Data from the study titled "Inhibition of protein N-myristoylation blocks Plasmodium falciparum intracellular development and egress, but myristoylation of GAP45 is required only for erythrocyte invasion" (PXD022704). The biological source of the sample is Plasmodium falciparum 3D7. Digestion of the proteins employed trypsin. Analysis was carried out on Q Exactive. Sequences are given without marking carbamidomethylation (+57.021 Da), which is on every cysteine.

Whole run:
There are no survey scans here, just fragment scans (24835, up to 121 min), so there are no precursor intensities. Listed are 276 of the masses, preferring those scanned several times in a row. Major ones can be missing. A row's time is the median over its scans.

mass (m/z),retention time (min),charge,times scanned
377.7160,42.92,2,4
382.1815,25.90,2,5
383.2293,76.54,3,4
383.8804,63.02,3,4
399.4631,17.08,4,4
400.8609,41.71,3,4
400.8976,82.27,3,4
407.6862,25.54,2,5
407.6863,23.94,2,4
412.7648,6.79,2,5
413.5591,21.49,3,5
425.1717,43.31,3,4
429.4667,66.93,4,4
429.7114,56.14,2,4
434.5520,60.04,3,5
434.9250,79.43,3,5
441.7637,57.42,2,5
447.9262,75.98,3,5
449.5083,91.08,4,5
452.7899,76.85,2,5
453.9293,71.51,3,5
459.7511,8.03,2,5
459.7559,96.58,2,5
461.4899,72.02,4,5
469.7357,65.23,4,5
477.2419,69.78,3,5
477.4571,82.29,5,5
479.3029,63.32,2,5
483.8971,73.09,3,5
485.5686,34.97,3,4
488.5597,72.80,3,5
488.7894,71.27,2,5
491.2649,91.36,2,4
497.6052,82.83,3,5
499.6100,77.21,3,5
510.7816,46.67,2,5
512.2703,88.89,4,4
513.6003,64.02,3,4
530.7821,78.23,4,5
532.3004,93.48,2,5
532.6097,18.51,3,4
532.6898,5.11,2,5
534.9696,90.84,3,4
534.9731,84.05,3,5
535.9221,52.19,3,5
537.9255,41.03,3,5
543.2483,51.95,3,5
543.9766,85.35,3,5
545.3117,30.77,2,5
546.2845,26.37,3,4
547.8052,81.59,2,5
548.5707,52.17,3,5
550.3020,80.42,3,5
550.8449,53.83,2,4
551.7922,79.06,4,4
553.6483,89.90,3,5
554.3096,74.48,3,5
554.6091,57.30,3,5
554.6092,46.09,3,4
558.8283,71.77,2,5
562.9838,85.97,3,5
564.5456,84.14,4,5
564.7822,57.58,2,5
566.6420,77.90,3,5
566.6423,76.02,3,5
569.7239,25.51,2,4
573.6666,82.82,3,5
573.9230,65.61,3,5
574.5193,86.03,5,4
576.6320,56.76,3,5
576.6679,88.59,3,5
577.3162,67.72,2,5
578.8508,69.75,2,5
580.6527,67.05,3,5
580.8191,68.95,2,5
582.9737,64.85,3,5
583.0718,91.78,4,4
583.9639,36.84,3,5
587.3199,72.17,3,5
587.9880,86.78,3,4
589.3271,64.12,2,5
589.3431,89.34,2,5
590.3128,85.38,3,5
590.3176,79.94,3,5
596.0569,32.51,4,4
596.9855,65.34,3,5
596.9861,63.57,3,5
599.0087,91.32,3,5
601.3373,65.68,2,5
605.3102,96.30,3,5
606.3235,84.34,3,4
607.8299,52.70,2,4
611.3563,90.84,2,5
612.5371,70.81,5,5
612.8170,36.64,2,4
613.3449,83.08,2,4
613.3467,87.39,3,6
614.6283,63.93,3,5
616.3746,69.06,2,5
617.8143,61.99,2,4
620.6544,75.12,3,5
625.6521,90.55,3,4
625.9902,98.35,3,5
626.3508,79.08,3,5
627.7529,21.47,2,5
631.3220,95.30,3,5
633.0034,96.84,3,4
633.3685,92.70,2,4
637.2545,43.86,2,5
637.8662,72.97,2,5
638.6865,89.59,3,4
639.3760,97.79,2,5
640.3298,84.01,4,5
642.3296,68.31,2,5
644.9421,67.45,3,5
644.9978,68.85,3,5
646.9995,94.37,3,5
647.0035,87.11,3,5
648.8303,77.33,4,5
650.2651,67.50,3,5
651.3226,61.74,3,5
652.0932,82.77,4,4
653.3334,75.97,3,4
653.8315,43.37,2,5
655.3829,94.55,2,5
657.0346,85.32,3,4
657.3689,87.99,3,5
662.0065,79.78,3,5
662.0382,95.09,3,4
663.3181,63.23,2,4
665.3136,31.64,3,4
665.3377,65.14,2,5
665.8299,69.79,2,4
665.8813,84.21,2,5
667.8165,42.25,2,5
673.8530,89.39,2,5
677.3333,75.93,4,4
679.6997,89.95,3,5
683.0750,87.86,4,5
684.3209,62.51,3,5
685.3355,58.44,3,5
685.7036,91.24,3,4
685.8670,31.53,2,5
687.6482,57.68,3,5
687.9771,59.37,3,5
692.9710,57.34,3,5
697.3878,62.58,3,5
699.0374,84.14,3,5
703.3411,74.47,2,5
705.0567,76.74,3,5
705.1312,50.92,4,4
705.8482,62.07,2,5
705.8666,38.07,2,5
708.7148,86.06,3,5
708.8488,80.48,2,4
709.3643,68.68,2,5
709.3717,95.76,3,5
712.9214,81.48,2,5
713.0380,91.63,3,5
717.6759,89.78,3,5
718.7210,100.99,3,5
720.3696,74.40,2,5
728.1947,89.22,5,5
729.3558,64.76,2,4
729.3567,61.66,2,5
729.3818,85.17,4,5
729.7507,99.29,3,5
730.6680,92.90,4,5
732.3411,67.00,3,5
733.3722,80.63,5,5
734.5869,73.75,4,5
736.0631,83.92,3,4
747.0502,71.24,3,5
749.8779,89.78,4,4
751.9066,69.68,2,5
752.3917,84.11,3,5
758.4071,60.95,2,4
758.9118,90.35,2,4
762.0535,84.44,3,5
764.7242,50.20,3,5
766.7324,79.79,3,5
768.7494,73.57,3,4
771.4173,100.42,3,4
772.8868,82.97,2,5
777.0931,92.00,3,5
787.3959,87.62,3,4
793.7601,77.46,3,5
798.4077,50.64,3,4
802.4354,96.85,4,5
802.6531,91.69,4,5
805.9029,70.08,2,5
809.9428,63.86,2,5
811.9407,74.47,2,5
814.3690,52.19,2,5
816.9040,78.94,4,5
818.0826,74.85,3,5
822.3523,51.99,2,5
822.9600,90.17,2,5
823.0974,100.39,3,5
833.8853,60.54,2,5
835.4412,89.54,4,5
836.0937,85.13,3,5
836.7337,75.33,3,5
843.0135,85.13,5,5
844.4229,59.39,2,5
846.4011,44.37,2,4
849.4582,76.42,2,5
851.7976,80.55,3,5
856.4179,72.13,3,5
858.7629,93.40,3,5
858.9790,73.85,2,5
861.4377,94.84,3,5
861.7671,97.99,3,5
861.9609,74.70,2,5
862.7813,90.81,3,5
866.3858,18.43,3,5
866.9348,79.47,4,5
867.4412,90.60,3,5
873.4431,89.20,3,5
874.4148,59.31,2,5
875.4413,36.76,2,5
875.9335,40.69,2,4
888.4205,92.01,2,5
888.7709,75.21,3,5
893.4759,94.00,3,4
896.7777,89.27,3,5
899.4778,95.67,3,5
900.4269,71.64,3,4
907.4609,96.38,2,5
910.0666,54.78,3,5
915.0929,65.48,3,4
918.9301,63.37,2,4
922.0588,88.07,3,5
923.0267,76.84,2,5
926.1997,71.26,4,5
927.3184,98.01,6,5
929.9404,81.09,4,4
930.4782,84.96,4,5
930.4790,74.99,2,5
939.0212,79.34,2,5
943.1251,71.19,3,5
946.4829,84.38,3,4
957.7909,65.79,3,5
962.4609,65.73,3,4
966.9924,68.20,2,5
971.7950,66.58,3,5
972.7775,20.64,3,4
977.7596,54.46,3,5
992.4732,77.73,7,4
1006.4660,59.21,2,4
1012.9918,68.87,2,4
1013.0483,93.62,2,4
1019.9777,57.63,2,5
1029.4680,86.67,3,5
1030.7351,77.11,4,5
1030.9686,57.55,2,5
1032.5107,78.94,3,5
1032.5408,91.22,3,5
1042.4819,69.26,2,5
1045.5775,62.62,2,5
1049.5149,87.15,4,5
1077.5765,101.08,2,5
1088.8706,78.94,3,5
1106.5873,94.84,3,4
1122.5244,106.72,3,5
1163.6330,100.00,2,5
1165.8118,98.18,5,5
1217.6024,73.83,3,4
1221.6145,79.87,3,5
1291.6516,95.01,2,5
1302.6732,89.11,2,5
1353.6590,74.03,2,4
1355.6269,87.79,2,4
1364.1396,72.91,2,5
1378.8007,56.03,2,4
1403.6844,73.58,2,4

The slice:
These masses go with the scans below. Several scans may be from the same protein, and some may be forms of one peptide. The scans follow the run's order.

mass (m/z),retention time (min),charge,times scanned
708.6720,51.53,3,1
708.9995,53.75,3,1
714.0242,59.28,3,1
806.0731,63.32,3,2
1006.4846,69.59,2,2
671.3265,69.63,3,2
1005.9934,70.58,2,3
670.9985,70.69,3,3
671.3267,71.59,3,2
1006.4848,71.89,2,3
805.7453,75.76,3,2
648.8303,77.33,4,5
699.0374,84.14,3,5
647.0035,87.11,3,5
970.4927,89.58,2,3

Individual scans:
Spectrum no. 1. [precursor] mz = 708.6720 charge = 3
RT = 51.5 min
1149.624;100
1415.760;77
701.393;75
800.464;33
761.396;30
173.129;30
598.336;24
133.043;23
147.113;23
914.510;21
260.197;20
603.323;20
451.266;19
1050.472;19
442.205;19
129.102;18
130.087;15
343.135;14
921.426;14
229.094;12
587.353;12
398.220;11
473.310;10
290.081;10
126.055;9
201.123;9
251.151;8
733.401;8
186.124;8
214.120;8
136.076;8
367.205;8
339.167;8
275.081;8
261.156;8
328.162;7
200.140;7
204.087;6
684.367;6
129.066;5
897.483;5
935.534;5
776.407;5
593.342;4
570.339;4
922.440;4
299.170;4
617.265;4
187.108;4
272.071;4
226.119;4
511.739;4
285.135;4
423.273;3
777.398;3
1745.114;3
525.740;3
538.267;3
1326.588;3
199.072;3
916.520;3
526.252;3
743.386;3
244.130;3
Peak annotations:
ion	m/z
y1 +K	147.11
y2 +I	260.20
y4 +NV	473.31
y5 +N	587.35
y6 +N	701.39
y7 +V	800.46
y8 +N	914.51
b2 +SI	201.12
b4 +IH	451.27
b5 +F	598.34
b6 +Y	761.40
b7 +C	921.43
b8 +E	1050.47
b8^2	525.74
y1-H2O	129.10
y1-NH3	130.09
y6-NH3	684.37
y8-NH3	897.48
b6-H2O	743.39
a2	173.13
a4	423.27
a5	570.34
a6	733.40
int(NV-CO)	186.12
int(NV)	214.12
int(NN)	229.09
int(IH)	251.15
int(CE-H2O)	272.07
int(CN)	275.08
int(HF)	285.14
int(CE)	290.08
int(NVN)	328.16
int(NNN)	343.14
int(IHF)	398.22
int(NVNN)	442.21
C(cam) immonium	133.04
Y immonium	136.08
Match: SIIHFYCECNVNNNVIK (99%)
Protein: Merozoite surface protein P92 (PF92, Q8ID66)

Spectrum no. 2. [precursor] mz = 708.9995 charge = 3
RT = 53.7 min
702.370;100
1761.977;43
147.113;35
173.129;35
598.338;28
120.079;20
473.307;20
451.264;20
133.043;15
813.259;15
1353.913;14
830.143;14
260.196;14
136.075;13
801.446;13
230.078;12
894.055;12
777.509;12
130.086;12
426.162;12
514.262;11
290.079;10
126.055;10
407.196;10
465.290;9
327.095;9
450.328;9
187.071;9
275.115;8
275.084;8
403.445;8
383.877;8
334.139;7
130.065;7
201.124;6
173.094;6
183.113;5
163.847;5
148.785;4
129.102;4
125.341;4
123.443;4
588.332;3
Compared with scan 1, this peptide measures about 0.98 Da heavier. The peaks in common include that scan's b2, b4, b5, y1, y2 and y4. Moved by the same mass: scan 1's y5 to 588.33, y6 to 702.37, y7 to 801.45.
Peak annotations:
ion	m/z
y1 +K	147.11
y2 +I	260.20
y4 +NV	473.31
y5 +N(+0.98)	588.33
y6 +N	702.37
y7 +V	801.45
b2 +SI	201.12
b4 +IH	451.26
b5 +F	598.34
y1-H2O	129.10
y1-NH3	130.09
b2-H2O	183.11
a2	173.13
int(NN(+0.98))	230.08
int(CE)	290.08
F immonium	120.08
C(cam) immonium	133.04
Y immonium	136.08
Match: SIIHFYCECNVNN(+0.98)NVIK (85%); or SIIHFYCECNVN(+0.98)NNVIK (10%)
Protein: Merozoite surface protein P92 (PF92, Q8ID66)

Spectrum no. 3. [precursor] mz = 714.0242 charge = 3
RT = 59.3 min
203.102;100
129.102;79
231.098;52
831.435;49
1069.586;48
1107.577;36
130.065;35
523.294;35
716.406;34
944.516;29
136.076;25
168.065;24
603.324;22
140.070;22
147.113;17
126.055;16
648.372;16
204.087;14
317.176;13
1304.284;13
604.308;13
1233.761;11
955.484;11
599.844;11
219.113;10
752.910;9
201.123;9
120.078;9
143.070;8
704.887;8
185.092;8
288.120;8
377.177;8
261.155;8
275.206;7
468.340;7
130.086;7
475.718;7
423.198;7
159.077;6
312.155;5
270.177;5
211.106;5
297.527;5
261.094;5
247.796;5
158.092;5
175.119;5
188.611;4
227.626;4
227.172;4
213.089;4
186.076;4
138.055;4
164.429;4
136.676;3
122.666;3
Peak annotations:
ion	m/z
y1 +K	147.11
y2 +K	275.21
y6	716.41
y7 +N(+0.98)	831.44
y8 +L	944.52
y9 +Y	1107.58
y17^2	955.48
b2 +TE	231.10
b3 +G	288.12
y1-H2O	129.10
y1-NH3	130.09
b2-H2O	213.09
a2	203.10
int(GT)	159.08
int(SL)	201.12
Y immonium	136.08
Match: TEGTAMESLLYLN(+0.98)NNNVKK (85%); or something unlisted (15%)
Protein: Merozoite surface protein P92 (PF92, Q8ID66)

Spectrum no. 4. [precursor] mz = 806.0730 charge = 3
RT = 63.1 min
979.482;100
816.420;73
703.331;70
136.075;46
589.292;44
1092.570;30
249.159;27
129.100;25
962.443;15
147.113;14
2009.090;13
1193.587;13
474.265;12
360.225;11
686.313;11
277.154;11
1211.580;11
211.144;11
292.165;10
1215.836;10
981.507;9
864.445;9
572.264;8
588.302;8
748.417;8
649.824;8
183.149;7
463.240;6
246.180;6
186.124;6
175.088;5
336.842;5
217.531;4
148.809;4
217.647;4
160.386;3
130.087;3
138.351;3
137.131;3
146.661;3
Peak annotations:
ion	m/z
y1 +K	147.11
y2 +V	246.18
y3 +N	360.23
y4 +N	474.27
y5 +N(+0.98)	589.29
y6 +N	703.33
y7 +L	816.42
y8 +Y	979.48
y9 +L	1092.57
b2 +IY	277.15
b8	864.45
y1-NH3	130.09
y5-NH3	572.26
y6-NH3	686.31
y8-NH3	962.44
a2	249.16
int(YK)	292.17
Y immonium	136.08
Match: IYKTEGTAMESLLYLNN(+0.98)NNVK (55%); or IYKTEGTAMESLLYLN(+0.98)NNNVK (30%); or IYKTEGTAMESLLYLNNN(+0.98)NVK (10%)
Protein: Merozoite surface protein P92 (PF92, Q8ID66)

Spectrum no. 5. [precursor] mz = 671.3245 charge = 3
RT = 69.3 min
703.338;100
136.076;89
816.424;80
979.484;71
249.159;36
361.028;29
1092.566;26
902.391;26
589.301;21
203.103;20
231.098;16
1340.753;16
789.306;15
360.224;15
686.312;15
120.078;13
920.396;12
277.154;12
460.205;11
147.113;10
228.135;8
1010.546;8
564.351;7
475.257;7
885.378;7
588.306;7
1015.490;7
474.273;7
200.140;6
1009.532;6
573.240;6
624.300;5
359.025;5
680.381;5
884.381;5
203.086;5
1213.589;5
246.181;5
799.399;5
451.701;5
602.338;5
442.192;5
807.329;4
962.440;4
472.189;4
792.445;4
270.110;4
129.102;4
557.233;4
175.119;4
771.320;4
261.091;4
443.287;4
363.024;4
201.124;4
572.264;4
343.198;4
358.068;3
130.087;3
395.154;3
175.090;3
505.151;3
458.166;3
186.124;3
Against scan 3, this peptide measures about 128.10 Da lighter. Shared peaks include scan 3's b2 and y1. Moved by the same mass: scan 3's y7 to 703.34 (y6 here), y8 to 816.42 (y7 here), y9 to 979.48 (y8 here).
Peak annotations:
ion	m/z
y1 +K	147.11
y2 +V	246.18
y3 +N	360.22
y4 +N(+0.98)	475.26
y5 +N	589.30
y6 +N	703.34
y7 +L	816.42
y8 +Y	979.48
y9 +L	1092.57
b2 +TE	231.10
b5 +GTA	460.21
b8 +MES	807.33
b9 +L	920.40
y1-H2O	129.10
y1-NH3	130.09
y3-NH3	343.20
y5-NH3	572.26
y6-NH3	686.31
y7-NH3	799.40
b3-H2O	270.11
b5-H2O	442.19
b6-H2O	573.24
b8-H2O	789.31
b9-H2O	902.39
b10-H2O	1015.49
a2	203.10
int(AM-CO)	175.09
int(LN-CO)	200.14
int(SL)	201.12
int(AM)	203.09
int(LN)	228.14
int(LY-CO)	249.16
int(ME)	261.09
int(LY)	277.15
int(NNN(+0.98)N)	458.17
Y immonium	136.08
Match: TEGTAMESLLYLNNN(+0.98)NVK (75%); or TEGTAMESLLYLNN(+0.98)NNVK (20%)
Protein: Merozoite surface protein P92 (PF92, Q8ID66)

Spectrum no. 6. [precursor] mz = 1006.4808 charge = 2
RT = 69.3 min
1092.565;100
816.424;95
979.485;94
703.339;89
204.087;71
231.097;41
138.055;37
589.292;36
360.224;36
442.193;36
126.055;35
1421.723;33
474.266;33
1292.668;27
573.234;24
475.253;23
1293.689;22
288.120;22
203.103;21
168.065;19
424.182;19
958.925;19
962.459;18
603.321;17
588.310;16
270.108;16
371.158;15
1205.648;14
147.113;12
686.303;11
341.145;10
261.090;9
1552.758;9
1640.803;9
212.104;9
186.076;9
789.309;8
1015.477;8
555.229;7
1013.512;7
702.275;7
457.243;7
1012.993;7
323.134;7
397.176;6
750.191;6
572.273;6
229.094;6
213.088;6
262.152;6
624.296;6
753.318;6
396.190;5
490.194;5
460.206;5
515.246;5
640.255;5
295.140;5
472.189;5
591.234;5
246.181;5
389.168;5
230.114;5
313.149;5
Peak annotations:
ion	m/z
y1 +K	147.11
y2 +V	246.18
y3 +N	360.22
y4 +N(+0.98)	475.25
y5 +N	589.29
y6 +N	703.34
y7 +L	816.42
y8 +Y	979.49
y9 +L	1092.57
y10 +L	1205.65
y10^2	603.32
y11 +S	1292.67
y12 +E	1421.72
y13 +M	1552.76
b2 +TE	231.10
b3 +G	288.12
b4 +T	389.17
b5 +A	460.21
b6 +M	591.23
y4-H2O	457.24
y5-NH3	572.27
y6-NH3	686.30
y8-NH3	962.46
b2-H2O	213.09
b3-H2O	270.11
b4-H2O	371.16
b5-H2O	442.19
b6-H2O	573.23
b7-H2O	702.28
b8-H2O	789.31
b10-H2O	1015.48
a2	203.10
int(GTA-H2O)	212.10
int(NN)	229.09
int(GTA)	230.11
int(ME)	261.09
Match: TEGTAMESLLYLNNN(+0.98)NVK (50%); or TEGTAMESLLYLN(+0.98)NNNVK (25%); or TEGTAMESLLYLNN(+0.98)NNVK (25%)
Protein: Merozoite surface protein P92 (PF92, Q8ID66)

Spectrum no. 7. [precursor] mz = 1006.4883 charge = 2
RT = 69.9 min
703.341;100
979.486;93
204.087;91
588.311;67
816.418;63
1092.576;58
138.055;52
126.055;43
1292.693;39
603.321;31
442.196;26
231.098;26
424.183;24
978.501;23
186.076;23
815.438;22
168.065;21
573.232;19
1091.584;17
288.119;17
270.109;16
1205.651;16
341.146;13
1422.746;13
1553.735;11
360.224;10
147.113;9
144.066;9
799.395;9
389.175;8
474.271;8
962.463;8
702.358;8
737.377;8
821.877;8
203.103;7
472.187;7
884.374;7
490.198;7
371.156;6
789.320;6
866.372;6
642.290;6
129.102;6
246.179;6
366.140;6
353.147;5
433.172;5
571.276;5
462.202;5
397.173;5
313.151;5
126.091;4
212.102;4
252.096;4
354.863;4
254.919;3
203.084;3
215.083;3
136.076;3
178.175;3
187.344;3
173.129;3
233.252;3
Against scan 3, this peptide measures about 128.09 Da lighter. Shared peaks include scan 3's b2, b3 and y1. Moved by the same mass: that scan's y6 to 588.31 (y5 here), y7 to 703.34 (y6 here), y8 to 816.42 (y7 here), y9 to 979.49 (y8 here).
Peak annotations:
ion	m/z
y1 +K	147.11
y2 +V	246.18
y3 +N	360.22
y4 +N	474.27
y5 +N	588.31
y6 +N(+0.98)	703.34
y7 +L	816.42
y8 +Y	979.49
y9 +L	1092.58
y10 +L	1205.65
y10^2	603.32
y11 +S	1292.69
b2 +TE	231.10
b3 +G	288.12
y1-H2O	129.10
y5-NH3	571.28
y7-NH3	799.40
y8-NH3	962.46
y12-H2O^2	702.36
b3-H2O	270.11
b4-H2O	371.16
b5-H2O	442.20
b6-H2O	573.23
b8-H2O	789.32
a2	203.10
int(AM)	203.08
int(TAME)	433.17
Y immonium	136.08
Match: TEGTAMESLLYLN(+0.98)NNNVK (98%)
Protein: Merozoite surface protein P92 (PF92, Q8ID66)

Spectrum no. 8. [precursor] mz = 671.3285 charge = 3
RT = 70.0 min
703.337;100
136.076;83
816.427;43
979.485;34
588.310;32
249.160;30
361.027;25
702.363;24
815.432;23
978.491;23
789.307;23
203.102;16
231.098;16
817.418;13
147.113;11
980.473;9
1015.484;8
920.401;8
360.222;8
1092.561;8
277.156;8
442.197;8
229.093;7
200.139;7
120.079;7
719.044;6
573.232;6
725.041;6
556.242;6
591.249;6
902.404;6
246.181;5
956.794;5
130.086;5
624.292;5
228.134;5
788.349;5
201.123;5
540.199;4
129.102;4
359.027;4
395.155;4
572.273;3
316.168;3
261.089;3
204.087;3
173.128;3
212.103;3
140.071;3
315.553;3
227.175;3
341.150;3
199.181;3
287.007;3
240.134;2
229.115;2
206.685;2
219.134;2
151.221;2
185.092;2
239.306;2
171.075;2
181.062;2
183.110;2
The same neutral mass as scan 7, at another charge and at about the same time. The peaks in common include that scan's y1, y2, y3, y5, y6, y7, y8 and y9.
Peak annotations:
ion	m/z
y1 +K	147.11
y2 +V	246.18
y3 +N	360.22
y5 +NN	588.31
y6 +N(+0.98)	703.34
y7 +L	816.43
y8 +Y	979.49
y9 +L	1092.56
b2 +TE	231.10
b6	591.25
b9 +ESL	920.40
y1-H2O	129.10
y1-NH3	130.09
y12-H2O^2	702.36
b5-H2O	442.20
b6-H2O	573.23
b8-H2O	789.31
b9-H2O	902.40
b10-H2O	1015.48
a2	203.10
int(SL-CO)	173.13
int(LL-CO)	199.18
int(SL)	201.12
int(LL)	227.18
int(NN)	229.09
int(LY-CO)	249.16
int(ME)	261.09
int(LY)	277.16
Y immonium	136.08
Match: TEGTAMESLLYLN(+0.98)NNNVK (90%)
Protein: Merozoite surface protein P92 (PF92, Q8ID66)

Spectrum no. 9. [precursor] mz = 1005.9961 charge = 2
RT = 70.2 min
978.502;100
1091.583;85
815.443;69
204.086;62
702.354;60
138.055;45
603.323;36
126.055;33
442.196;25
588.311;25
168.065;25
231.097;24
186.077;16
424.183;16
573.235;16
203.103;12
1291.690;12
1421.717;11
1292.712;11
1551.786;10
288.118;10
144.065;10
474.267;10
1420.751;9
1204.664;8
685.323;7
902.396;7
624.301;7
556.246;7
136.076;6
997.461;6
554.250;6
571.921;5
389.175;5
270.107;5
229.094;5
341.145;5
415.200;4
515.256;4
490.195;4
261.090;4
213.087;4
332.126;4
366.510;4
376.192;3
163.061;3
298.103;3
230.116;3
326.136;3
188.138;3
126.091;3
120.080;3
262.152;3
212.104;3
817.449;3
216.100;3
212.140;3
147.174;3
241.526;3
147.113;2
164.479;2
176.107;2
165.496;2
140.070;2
Relative to scan 7, this peptide measures about 0.98 Da lighter. Shared peaks include scan 7's b2, b3, y1, y4 and y5. Shifted by that mass: that scan's y6 to 702.35, y7 to 815.44, y8 to 978.50, y9 to 1091.58, y10 to 1204.66.
Peak annotations:
ion	m/z
y1 +K	147.11
y4 +NNV	474.27
y5 +N	588.31
y6 +N	702.35
y7 +L	815.44
y8 +Y	978.50
y9 +L	1091.58
y10 +L	1204.66
y11 +S	1291.69
y12 +E	1420.75
y13 +M	1551.79
b2 +TE	231.10
b3 +G	288.12
y6-NH3	685.32
b2-H2O	213.09
b3-H2O	270.11
b5-H2O	442.20
b6-H2O	573.24
b9-H2O	902.40
a2	203.10
int(NN)	229.09
int(ME)	261.09
int(AME)	332.13
Y immonium	136.08
Match: TEGTAMESLLYLNNNNVK (99%)
Protein: Merozoite surface protein P92 (PF92, Q8ID66)

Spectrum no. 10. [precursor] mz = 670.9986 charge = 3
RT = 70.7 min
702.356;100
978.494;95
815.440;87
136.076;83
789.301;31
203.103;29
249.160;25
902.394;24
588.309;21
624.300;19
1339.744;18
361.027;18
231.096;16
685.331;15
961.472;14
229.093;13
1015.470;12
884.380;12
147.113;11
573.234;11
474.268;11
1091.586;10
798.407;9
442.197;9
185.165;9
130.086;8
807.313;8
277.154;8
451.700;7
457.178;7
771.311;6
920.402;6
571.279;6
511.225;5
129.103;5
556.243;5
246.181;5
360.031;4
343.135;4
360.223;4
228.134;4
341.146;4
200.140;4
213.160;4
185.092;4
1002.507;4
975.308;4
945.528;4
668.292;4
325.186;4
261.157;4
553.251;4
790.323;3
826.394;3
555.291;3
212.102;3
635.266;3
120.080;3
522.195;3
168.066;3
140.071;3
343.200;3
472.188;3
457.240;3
Same neutral mass as scan 9, at another charge and at about the same time. Shared peaks include scan 9's b2, y1, y4, y5, y6, y7, y8 and y9.
Peak annotations:
ion	m/z
y1 +K	147.11
y2 +V	246.18
y3 +N	360.22
y4 +N	474.27
y5 +N	588.31
y6 +N	702.36
y7 +L	815.44
y8 +Y	978.49
y9 +L	1091.59
b2 +TE	231.10
b8	807.31
b9 +L	920.40
y1-H2O	129.10
y1-NH3	130.09
y3-NH3	343.20
y4-NH3	457.24
y5-NH3	571.28
y6-NH3	685.33
y7-NH3	798.41
y8-NH3	961.47
b5-H2O	442.20
b6-H2O	573.23
b8-H2O	789.30
b9-H2O	902.39
b10-H2O	1015.47
a2	203.10
int(LN-CO)	200.14
int(LN)	228.13
int(NN)	229.09
int(LY-CO)	249.16
int(LY)	277.15
int(NNN)	343.14
int(NNNN)	457.18
Y immonium	136.08
Match: TEGTAMESLLYLNNNNVK (99%)
Protein: Merozoite surface protein P92 (PF92, Q8ID66)

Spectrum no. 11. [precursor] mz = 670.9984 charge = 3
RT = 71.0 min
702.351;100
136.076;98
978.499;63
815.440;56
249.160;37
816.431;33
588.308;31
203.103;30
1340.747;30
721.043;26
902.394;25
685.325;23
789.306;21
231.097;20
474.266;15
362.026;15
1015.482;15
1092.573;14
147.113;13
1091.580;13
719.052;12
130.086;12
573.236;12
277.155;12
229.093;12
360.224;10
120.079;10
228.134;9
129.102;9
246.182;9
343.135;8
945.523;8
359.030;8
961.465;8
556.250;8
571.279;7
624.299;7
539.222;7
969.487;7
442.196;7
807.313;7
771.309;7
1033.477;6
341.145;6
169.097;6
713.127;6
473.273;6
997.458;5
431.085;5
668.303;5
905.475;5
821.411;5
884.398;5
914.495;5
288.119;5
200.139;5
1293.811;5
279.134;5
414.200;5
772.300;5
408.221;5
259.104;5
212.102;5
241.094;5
Same precursor as scan 10 and at about the same time. Recurring here: that scan's y2, y3, y4, y5, y6, y7, y8 and y9.
Peak annotations:
ion	m/z
y1 +K	147.11
y2 +V	246.18
y3 +N	360.22
y4 +N	474.27
y5 +N	588.31
y6 +N	702.35
y7 +L	815.44
y7^2	408.22
y8 +Y	978.50
y9 +L	1091.58
b2 +TE	231.10
b3 +G	288.12
b8	807.31
b10 +LL	1033.48
y1-H2O	129.10
y1-NH3	130.09
y5-NH3	571.28
y6-NH3	685.33
y8-NH3	961.47
b5-H2O	442.20
b6-H2O	573.24
b8-H2O	789.31
b9-H2O	902.39
b10-H2O	1015.48
a2	203.10
int(LN-CO)	200.14
int(LN)	228.13
int(NN)	229.09
int(LY-CO)	249.16
int(LY)	277.16
int(NNN)	343.14
Y immonium	136.08
Match: TEGTAMESLLYLNNNNVK (99%)
Protein: Merozoite surface protein P92 (PF92, Q8ID66)

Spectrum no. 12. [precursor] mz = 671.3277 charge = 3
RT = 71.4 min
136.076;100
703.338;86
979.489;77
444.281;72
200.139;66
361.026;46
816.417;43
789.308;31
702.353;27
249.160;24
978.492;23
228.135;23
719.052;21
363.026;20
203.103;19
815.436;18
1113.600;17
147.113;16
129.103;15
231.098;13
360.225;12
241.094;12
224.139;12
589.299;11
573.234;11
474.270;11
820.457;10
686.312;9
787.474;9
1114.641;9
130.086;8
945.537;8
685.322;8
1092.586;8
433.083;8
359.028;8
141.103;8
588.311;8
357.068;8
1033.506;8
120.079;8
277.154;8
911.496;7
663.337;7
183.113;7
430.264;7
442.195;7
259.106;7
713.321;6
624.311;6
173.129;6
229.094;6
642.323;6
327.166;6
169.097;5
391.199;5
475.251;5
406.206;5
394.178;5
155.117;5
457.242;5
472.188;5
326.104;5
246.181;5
Peak annotations:
ion	m/z
y1 +K	147.11
y2 +V	246.18
y3 +N	360.23
y4 +N	474.27
y5 +N	588.31
y6 +N(+0.98)	703.34
y7 +L	816.42
y8 +Y	979.49
b2 +TE	231.10
y1-H2O	129.10
y1-NH3	130.09
y4-NH3	457.24
y6-NH3	686.31
b5-H2O	442.20
b6-H2O	573.23
b8-H2O	789.31
a2	203.10
int(NN)	229.09
int(LY-CO)	249.16
int(LY)	277.15
Y immonium	136.08
Match: TEGTAMESLLYLN(+0.98)NNNVK (45%); or TEGTAMESLLYLNN(+0.98)NNVK (30%); or TEGTAMESLLYLNNN(+0.98)NVK (20%)
Protein: Merozoite surface protein P92 (PF92, Q8ID66)

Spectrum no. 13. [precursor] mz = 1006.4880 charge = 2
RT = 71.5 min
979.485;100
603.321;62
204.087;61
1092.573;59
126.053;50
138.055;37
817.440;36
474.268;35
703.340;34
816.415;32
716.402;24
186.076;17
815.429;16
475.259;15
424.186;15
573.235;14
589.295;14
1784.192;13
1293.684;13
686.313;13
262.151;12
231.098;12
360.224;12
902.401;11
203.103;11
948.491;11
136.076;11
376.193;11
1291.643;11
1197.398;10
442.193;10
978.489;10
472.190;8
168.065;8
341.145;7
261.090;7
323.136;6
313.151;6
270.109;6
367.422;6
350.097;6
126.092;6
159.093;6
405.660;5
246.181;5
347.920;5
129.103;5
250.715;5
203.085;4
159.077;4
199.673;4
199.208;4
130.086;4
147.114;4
The same precursor as scan 7, but 2 min later. A modification may sit on another residue here, which would move the fragments between the two sites. Shared peaks include scan 7's y2, y3, y4, y6, y7, y8, y9 and y10^2.
Peak annotations:
ion	m/z
y1 +K	147.11
y2 +V	246.18
y3 +N	360.22
y4 +N	474.27
y5 +N(+0.98)	589.30
y6 +N	703.34
y7 +L	816.42
y8 +Y	979.49
y9 +L	1092.57
y10^2 +L	603.32
b2 +TE	231.10
y1-H2O	129.10
y1-NH3	130.09
y6-NH3	686.31
b3-H2O	270.11
b5-H2O	442.19
b6-H2O	573.24
b9-H2O	902.40
b12-H2O	1291.64
a2	203.10
int(GT)	159.08
int(AM)	203.09
int(ME)	261.09
Y immonium	136.08
Match: TEGTAMESLLYLNN(+0.98)NNVK (75%); or TEGTAMESLLYLNNN(+0.98)NVK (20%)
Protein: Merozoite surface protein P92 (PF92, Q8ID66)

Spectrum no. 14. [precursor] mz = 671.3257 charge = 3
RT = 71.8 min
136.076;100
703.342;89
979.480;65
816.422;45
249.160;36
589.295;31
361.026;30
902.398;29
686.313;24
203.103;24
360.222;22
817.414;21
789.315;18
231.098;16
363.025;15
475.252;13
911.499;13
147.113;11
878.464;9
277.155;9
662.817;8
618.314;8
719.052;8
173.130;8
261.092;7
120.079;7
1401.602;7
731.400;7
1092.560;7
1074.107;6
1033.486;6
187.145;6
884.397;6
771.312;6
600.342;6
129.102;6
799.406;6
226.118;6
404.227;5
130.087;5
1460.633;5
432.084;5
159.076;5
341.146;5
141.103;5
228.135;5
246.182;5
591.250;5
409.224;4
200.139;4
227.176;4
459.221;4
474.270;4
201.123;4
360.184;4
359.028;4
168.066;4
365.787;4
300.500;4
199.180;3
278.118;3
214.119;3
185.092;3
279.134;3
The same neutral mass as scan 7, at another charge, but 2 min later. A modification may sit on another residue here, which would move the fragments between the two sites. The peaks in common include scan 7's b2, y1, y2, y3, y6, y7, y8 and y9.
Peak annotations:
ion	m/z
y1 +K	147.11
y2 +V	246.18
y3 +N	360.22
y4 +N(+0.98)	475.25
y5 +N	589.30
y6 +N	703.34
y7 +L	816.42
y8 +Y	979.48
y9 +L	1092.56
b2 +TE	231.10
b6	591.25
b10	1033.49
y1-H2O	129.10
y1-NH3	130.09
y6-NH3	686.31
y7-NH3	799.41
b8-H2O	789.32
b9-H2O	902.40
a2	203.10
int(GT)	159.08
int(SL-CO)	173.13
int(LL-CO)	199.18
int(LN-CO)	200.14
int(SL)	201.12
int(NV)	214.12
int(LL)	227.18
int(LN)	228.14
int(LY-CO)	249.16
int(ME)	261.09
int(LY)	277.16
Y immonium	136.08
Match: TEGTAMESLLYLNNN(+0.98)NVK (75%); or TEGTAMESLLYLNN(+0.98)NNVK (15%)
Protein: Merozoite surface protein P92 (PF92, Q8ID66)

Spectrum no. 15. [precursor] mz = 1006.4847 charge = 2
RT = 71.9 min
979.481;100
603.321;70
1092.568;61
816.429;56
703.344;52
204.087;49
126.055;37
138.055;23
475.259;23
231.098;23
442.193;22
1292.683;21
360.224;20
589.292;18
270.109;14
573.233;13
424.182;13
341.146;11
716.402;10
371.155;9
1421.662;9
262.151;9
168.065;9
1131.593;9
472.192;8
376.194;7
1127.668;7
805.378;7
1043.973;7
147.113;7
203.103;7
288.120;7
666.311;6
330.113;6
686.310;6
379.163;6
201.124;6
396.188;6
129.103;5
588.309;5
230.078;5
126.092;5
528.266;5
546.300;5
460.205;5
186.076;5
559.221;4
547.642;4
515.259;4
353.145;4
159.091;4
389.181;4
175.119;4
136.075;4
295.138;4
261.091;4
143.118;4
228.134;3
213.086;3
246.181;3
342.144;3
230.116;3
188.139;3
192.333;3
The same precursor as scan 7, but 2 min later. A modification may sit on another residue here, which would move the fragments between the two sites. Shared peaks include scan 7's y2, y3, y6, y7, y8, y9, y10^2 and y11.
Peak annotations:
ion	m/z
y1 +K	147.11
y2 +V	246.18
y3 +N	360.22
y5 +NN(+0.98)	589.29
y6 +N	703.34
y7 +L	816.43
y8 +Y	979.48
y9 +L	1092.57
y10^2 +L	603.32
y11 +S	1292.68
b2 +TE	231.10
b3 +G	288.12
b5 +TA	460.21
y1-H2O	129.10
y6-NH3	686.31
b2-H2O	213.09
b3-H2O	270.11
b4-H2O	371.16
b5-H2O	442.19
b6-H2O	573.23
a2	203.10
int(SL)	201.12
int(LN)	228.13
int(NN(+0.98))	230.08
int(GTA)	230.12
int(ME)	261.09
Y immonium	136.08
Match: TEGTAMESLLYLNNN(+0.98)NVK (95%)
Protein: Merozoite surface protein P92 (PF92, Q8ID66)

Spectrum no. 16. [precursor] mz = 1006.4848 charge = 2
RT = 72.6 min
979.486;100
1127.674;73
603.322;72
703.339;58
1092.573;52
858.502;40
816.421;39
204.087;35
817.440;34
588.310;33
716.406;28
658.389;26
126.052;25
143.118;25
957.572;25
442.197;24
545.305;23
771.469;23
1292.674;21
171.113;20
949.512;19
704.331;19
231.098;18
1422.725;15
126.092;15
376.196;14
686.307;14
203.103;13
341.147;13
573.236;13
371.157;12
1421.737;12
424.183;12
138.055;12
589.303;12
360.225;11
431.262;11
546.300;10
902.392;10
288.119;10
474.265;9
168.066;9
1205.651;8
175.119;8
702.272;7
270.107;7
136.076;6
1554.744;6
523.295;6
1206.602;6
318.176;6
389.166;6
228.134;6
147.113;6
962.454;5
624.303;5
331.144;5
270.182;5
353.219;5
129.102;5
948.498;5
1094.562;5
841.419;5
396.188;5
Same precursor as scan 15. A modification may sit on another residue here, which would move the fragments between the two sites. The peaks in common include scan 15's b3, y1, y3, y6, y7, y8, y9 and y11.
Peak annotations:
ion	m/z
y1 +K	147.11
y3 +NV	360.23
y4 +N	474.27
y5 +N	588.31
y6 +N(+0.98)	703.34
y7 +L	816.42
y8 +Y	979.49
y9 +L	1092.57
y10 +L	1205.65
y11 +S	1292.67
y12 +E	1421.74
b2 +TE	231.10
b3 +G	288.12
b4 +T	389.17
y1-H2O	129.10
y6-NH3	686.31
y8-NH3	962.45
b3-H2O	270.11
b4-H2O	371.16
b5-H2O	442.20
b6-H2O	573.24
b7-H2O	702.27
b9-H2O	902.39
a2	203.10
Y immonium	136.08
Match: TEGTAMESLLYLN(+0.98)NNNVK (80%); or TEGTAMESLLYLNN(+0.98)NNVK (15%)
Protein: Merozoite surface protein P92 (PF92, Q8ID66)

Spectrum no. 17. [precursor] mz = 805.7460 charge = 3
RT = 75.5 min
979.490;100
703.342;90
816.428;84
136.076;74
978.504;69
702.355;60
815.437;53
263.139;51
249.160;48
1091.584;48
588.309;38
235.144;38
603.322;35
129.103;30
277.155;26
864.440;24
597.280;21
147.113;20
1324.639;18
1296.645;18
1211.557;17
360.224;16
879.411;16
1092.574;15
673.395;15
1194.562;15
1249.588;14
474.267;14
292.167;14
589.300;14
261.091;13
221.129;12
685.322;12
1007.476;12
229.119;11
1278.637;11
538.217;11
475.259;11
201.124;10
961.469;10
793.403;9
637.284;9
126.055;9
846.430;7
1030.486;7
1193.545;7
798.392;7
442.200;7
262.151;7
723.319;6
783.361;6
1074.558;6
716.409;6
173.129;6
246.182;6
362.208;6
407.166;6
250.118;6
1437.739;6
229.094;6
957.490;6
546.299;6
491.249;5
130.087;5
Compared with scan 9, the neutral mass is about 404.24 Da heavier. Shared peaks include that scan's y1, y4, y5, y6, y7, y8 and y9.
Peak annotations:
ion	m/z
y1 +K	147.11
y2 +V	246.18
y3 +N	360.22
y4 +N	474.27
y5 +N	588.31
y6 +N	702.36
y7 +L	815.44
y8 +Y	978.50
y9 +L	1091.58
y9^2	546.30
b2 +IY	277.16
b7	793.40
b8 +A	864.44
b11 +MES	1211.56
b12 +L	1324.64
b13 +L	1437.74
y1-H2O	129.10
y1-NH3	130.09
y6-NH3	685.32
y8-NH3	961.47
y9-NH3	1074.56
b8-H2O	846.43
b11-H2O	1193.55
b11-H2O^2	597.28
a2	249.16
a12	1296.65
int(SL-CO)	173.13
int(SL)	201.12
int(NN)	229.09
int(ME)	261.09
int(YK)	292.17
Y immonium	136.08
Match: IYKTEGTAMESLLYLNNNNVK (99%)
Protein: Merozoite surface protein P92 (PF92, Q8ID66)

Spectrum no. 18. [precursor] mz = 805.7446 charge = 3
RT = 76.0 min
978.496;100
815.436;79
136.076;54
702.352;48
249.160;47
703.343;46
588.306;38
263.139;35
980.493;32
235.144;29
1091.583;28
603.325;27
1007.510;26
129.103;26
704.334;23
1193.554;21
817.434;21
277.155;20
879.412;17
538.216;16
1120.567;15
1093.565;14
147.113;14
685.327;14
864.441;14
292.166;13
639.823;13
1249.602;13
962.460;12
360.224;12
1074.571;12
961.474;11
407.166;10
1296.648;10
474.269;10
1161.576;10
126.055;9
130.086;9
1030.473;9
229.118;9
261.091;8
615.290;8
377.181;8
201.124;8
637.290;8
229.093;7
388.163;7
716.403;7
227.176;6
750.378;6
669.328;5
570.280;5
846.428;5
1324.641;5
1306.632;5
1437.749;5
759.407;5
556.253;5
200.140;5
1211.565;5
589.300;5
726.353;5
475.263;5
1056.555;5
The same precursor as scan 17 and at about the same time. Shared peaks include scan 17's y1, y3, y4, y5, y6, y7, y8 and y9.
Peak annotations:
ion	m/z
y1 +K	147.11
y3 +NV	360.22
y4 +N	474.27
y5 +N	588.31
y6 +N	702.35
y7 +L	815.44
y8 +Y	978.50
y9 +L	1091.58
b2 +IY	277.16
b8	864.44
b11 +MES	1211.57
b12 +L	1324.64
b13 +L	1437.75
y1-H2O	129.10
y1-NH3	130.09
y6-NH3	685.33
y8-NH3	961.47
y9-NH3	1074.57
b8-H2O	846.43
b11-H2O	1193.55
b12-H2O	1306.63
a2	249.16
a12	1296.65
int(SL)	201.12
int(LL)	227.18
int(NN)	229.09
int(ME)	261.09
int(YK)	292.17
Y immonium	136.08
Match: IYKTEGTAMESLLYLNNNNVK (99%)
Protein: Merozoite surface protein P92 (PF92, Q8ID66)

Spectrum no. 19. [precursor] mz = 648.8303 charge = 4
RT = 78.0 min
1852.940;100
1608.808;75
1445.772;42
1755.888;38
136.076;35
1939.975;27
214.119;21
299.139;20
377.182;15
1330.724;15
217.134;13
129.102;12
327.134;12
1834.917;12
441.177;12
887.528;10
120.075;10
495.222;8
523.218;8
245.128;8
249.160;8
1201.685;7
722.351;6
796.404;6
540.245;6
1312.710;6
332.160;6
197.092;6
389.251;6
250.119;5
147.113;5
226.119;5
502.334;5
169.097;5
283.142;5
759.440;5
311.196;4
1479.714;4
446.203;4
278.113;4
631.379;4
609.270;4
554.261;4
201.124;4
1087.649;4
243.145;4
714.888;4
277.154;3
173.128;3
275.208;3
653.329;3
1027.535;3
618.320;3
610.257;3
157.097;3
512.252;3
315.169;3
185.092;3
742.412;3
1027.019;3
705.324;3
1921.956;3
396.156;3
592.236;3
Peak annotations:
ion	m/z
y1 +K	147.11
y2 +K	275.21
y3 +N	389.25
y4 +I	502.33
y5 +E	631.38
y6 +Q	759.44
y7 +K	887.53
y9 +SI	1087.65
y10 +N	1201.69
y11 +E	1330.72
y12 +D	1445.77
y13 +Y	1608.81
y14 +F	1755.89
y15 +P	1852.94
y15^3	618.32
y16 +S	1939.98
b2 +VN	214.12
b3 +Y	377.18
b4 +Y	540.25
b5 +I	653.33
y1-H2O	129.10
y6-NH3	742.41
y11-H2O	1312.71
y13-NH3^2	796.40
y15-H2O	1834.92
y16-H2O	1921.96
b2-NH3	197.09
b4-NH3	523.22
b6-H2O	722.35
a4	512.25
int(SP-CO)	157.10
int(IS-CO)	173.13
int(SP)	185.09
int(IS)	201.12
int(PF-CO)	217.13
int(NK)	243.15
int(PF)	245.13
int(YI-CO)	249.16
int(NY-CO)	250.12
int(YI)	277.15
int(NY)	278.11
int(YY-CO)	299.14
int(NSI)	315.17
int(YY)	327.13
int(SPF)	332.16
int(NYY)	441.18
int(SPFY)	495.22
int(NYYI)	554.26
Y immonium	136.08
Match: VNYYISPFYDENSIKQEINKK (99%)
Protein: Merozoite surface protein P92 (PF92, Q8ID66)

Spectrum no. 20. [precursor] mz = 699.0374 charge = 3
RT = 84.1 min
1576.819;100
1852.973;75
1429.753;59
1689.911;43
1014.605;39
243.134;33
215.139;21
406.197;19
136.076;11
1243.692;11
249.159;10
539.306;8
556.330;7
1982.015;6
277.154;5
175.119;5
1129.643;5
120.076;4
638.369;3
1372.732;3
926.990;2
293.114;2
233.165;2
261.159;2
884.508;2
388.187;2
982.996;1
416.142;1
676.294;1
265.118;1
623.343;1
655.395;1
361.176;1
Peak annotations:
ion	m/z
y1 +R	175.12
y4 +PQR	556.33
y5 +V	655.40
y9	1129.64
y10 +N	1243.69
y11 +E	1372.73
y12 +G	1429.75
y13 +F	1576.82
y14 +L	1689.91
y15 +Y	1852.97
y15^2	926.99
y16 +E	1982.02
b2 +IE	243.13
b3 +Y	406.20
y4-NH3	539.31
y5-NH3	638.37
y7-NH3	884.51
y16-NH3^2	983.00
b3-H2O	388.19
a2	215.14
int(LF-CO)	233.17
int(YL-CO)	249.16
int(LF)	261.16
int(EY-CO)	265.12
int(YL)	277.15
int(EY)	293.11
int(GEND)	416.14
Y immonium	136.08
Match: IEYLFGENDIFVVPQRR (99%)
Protein: Merozoite surface protein P92 (PF92, Q8ID66)

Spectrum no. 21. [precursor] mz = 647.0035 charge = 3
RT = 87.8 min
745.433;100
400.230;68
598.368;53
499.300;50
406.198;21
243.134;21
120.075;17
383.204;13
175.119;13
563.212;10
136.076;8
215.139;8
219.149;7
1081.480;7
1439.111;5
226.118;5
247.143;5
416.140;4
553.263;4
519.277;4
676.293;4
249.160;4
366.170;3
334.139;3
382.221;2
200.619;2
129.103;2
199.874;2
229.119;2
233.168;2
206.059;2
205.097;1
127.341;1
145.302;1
Relative to scan 20, this peptide measures about 156.10 Da lighter. Recurring here: that scan's b2, b3 and y1. Moved by the same mass: scan 20's y4 to 400.23 (y3 here), y5 to 499.30 (y4 here).
Peak annotations:
ion	m/z
y1 +R	175.12
y3 +PQ	400.23
y3^2	200.62
y4 +V	499.30
y5 +V	598.37
y6 +F	745.43
b2 +IE	243.13
b3 +Y	406.20
b4 +L	519.28
b9	1081.48
y3-H2O	382.22
y3-NH3	383.20
a2	215.14
int(FG)	205.10
int(FV-CO)	219.15
int(PQ)	226.12
int(DI)	229.12
int(FV)	247.14
int(FGE)	334.14
int(GEND)	416.14
int(EYLF)	553.26
Y immonium	136.08
Match: IEYLFGENDIFVVPQR (99%)
Protein: Merozoite surface protein P92 (PF92, Q8ID66)

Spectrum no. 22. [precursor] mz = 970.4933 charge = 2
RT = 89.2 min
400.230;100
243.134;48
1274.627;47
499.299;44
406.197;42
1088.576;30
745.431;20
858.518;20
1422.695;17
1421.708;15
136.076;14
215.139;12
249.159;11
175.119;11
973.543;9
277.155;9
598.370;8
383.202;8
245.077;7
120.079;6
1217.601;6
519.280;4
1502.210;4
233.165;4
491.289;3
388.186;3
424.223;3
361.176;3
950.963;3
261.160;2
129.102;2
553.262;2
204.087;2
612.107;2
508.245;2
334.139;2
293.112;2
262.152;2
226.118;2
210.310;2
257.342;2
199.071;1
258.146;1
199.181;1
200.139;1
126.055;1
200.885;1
Relative to scan 21, this peptide measures about 0.98 Da heavier. The peaks in common include that scan's b2, b3, b4, y1, y3, y4, y5 and y6.
Peak annotations:
ion	m/z
y1 +R	175.12
y3 +PQ	400.23
y4 +V	499.30
y5 +V	598.37
y6 +F	745.43
y7 +I	858.52
y8 +D	973.54
y9 +N(+0.98)	1088.58
y11 +GE	1274.63
y12 +F	1421.71
b2 +IE	243.13
b3 +Y	406.20
b4 +L	519.28
y3-NH3	383.20
b3-H2O	388.19
a2	215.14
a4	491.29
int(PQ)	226.12
int(LF-CO)	233.17
int(EN(+0.98))	245.08
int(YL-CO)	249.16
int(LF)	261.16
int(YL)	277.16
int(EY)	293.11
int(FGE)	334.14
int(YLF)	424.22
int(EYLF)	553.26
F immonium	120.08
Y immonium	136.08
Match: IEYLFGEN(+0.98)DIFVVPQR (99%)
Protein: Merozoite surface protein P92 (PF92, Q8ID66)

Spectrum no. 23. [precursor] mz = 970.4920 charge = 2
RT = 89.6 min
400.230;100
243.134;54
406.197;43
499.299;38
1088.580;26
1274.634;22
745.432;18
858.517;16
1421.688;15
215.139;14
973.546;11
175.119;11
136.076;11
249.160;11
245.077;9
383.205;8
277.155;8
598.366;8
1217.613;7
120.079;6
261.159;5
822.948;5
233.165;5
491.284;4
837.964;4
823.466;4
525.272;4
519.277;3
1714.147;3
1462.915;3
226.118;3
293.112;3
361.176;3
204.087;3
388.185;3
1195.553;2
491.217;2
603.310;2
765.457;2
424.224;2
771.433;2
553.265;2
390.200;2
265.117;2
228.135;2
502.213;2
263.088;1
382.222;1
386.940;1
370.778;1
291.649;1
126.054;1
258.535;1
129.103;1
Same precursor as scan 22 and at about the same time. Shared peaks include that scan's y3, y4, y5, y6, y7, y8, y9 and y11.
Peak annotations:
ion	m/z
y1 +R	175.12
y3 +PQ	400.23
y4 +V	499.30
y5 +V	598.37
y6 +F	745.43
y7 +I	858.52
y8 +D	973.55
y9 +N(+0.98)	1088.58
y10 +E	1217.61
y11 +G	1274.63
b2 +IE	243.13
b3 +Y	406.20
b4 +L	519.28
b10	1195.55
y3-H2O	382.22
y3-NH3	383.21
b3-H2O	388.19
a2	215.14
a4	491.28
int(PQ)	226.12
int(LF-CO)	233.17
int(EN(+0.98))	245.08
int(YL-CO)	249.16
int(LF)	261.16
int(EY-CO)	265.12
int(YL)	277.16
int(EY)	293.11
int(YLF)	424.22
int(N(+0.98)DIF)	491.22
int(EYLF)	553.27
F immonium	120.08
Y immonium	136.08
Match: IEYLFGEN(+0.98)DIFVVPQR (99%)
Protein: Merozoite surface protein P92 (PF92, Q8ID66)

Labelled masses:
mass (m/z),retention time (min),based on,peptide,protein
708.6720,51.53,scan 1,SIIHFYCECNVNNNVIK,PF92
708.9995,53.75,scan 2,SIIHFYCECNVNN(+0.98)NVIK (site uncertain),PF92
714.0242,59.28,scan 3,TEGTAMESLLYLN(+0.98)NNNVKK,PF92
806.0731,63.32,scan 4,IYKTEGTAMESLLYLNN(+0.98)NNVK (site uncertain),PF92
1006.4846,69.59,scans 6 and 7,TEGTAMESLLYLN(+0.98)NNNVK,PF92
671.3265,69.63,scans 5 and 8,TEGTAMESLLYLN(+0.98)NNNVK,PF92
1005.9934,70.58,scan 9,TEGTAMESLLYLNNNNVK,PF92
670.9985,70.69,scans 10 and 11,TEGTAMESLLYLNNNNVK,PF92
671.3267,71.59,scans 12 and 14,TEGTAMESLLYLNNN(+0.98)NVK (site uncertain),PF92
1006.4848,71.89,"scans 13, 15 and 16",TEGTAMESLLYLNNN(+0.98)NVK,PF92
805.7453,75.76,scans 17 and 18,IYKTEGTAMESLLYLNNNNVK,PF92
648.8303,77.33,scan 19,VNYYISPFYDENSIKQEINKK,PF92
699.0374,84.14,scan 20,IEYLFGENDIFVVPQRR,PF92
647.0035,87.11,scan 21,IEYLFGENDIFVVPQR,PF92
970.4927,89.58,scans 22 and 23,IEYLFGEN(+0.98)DIFVVPQR,PF92

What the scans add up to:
- Scans 1, 2, 3, 4, 5, 6, 7, 8, 9, 10, 11, 12, 13, 14, 15, 16, 17, 18, 19, 20, 21, 22 and 23: 7 peptides of Merozoite surface protein P92 (PF92, Q8ID66). These scans cover residues 639-677 and 683-720 of its 796 residues.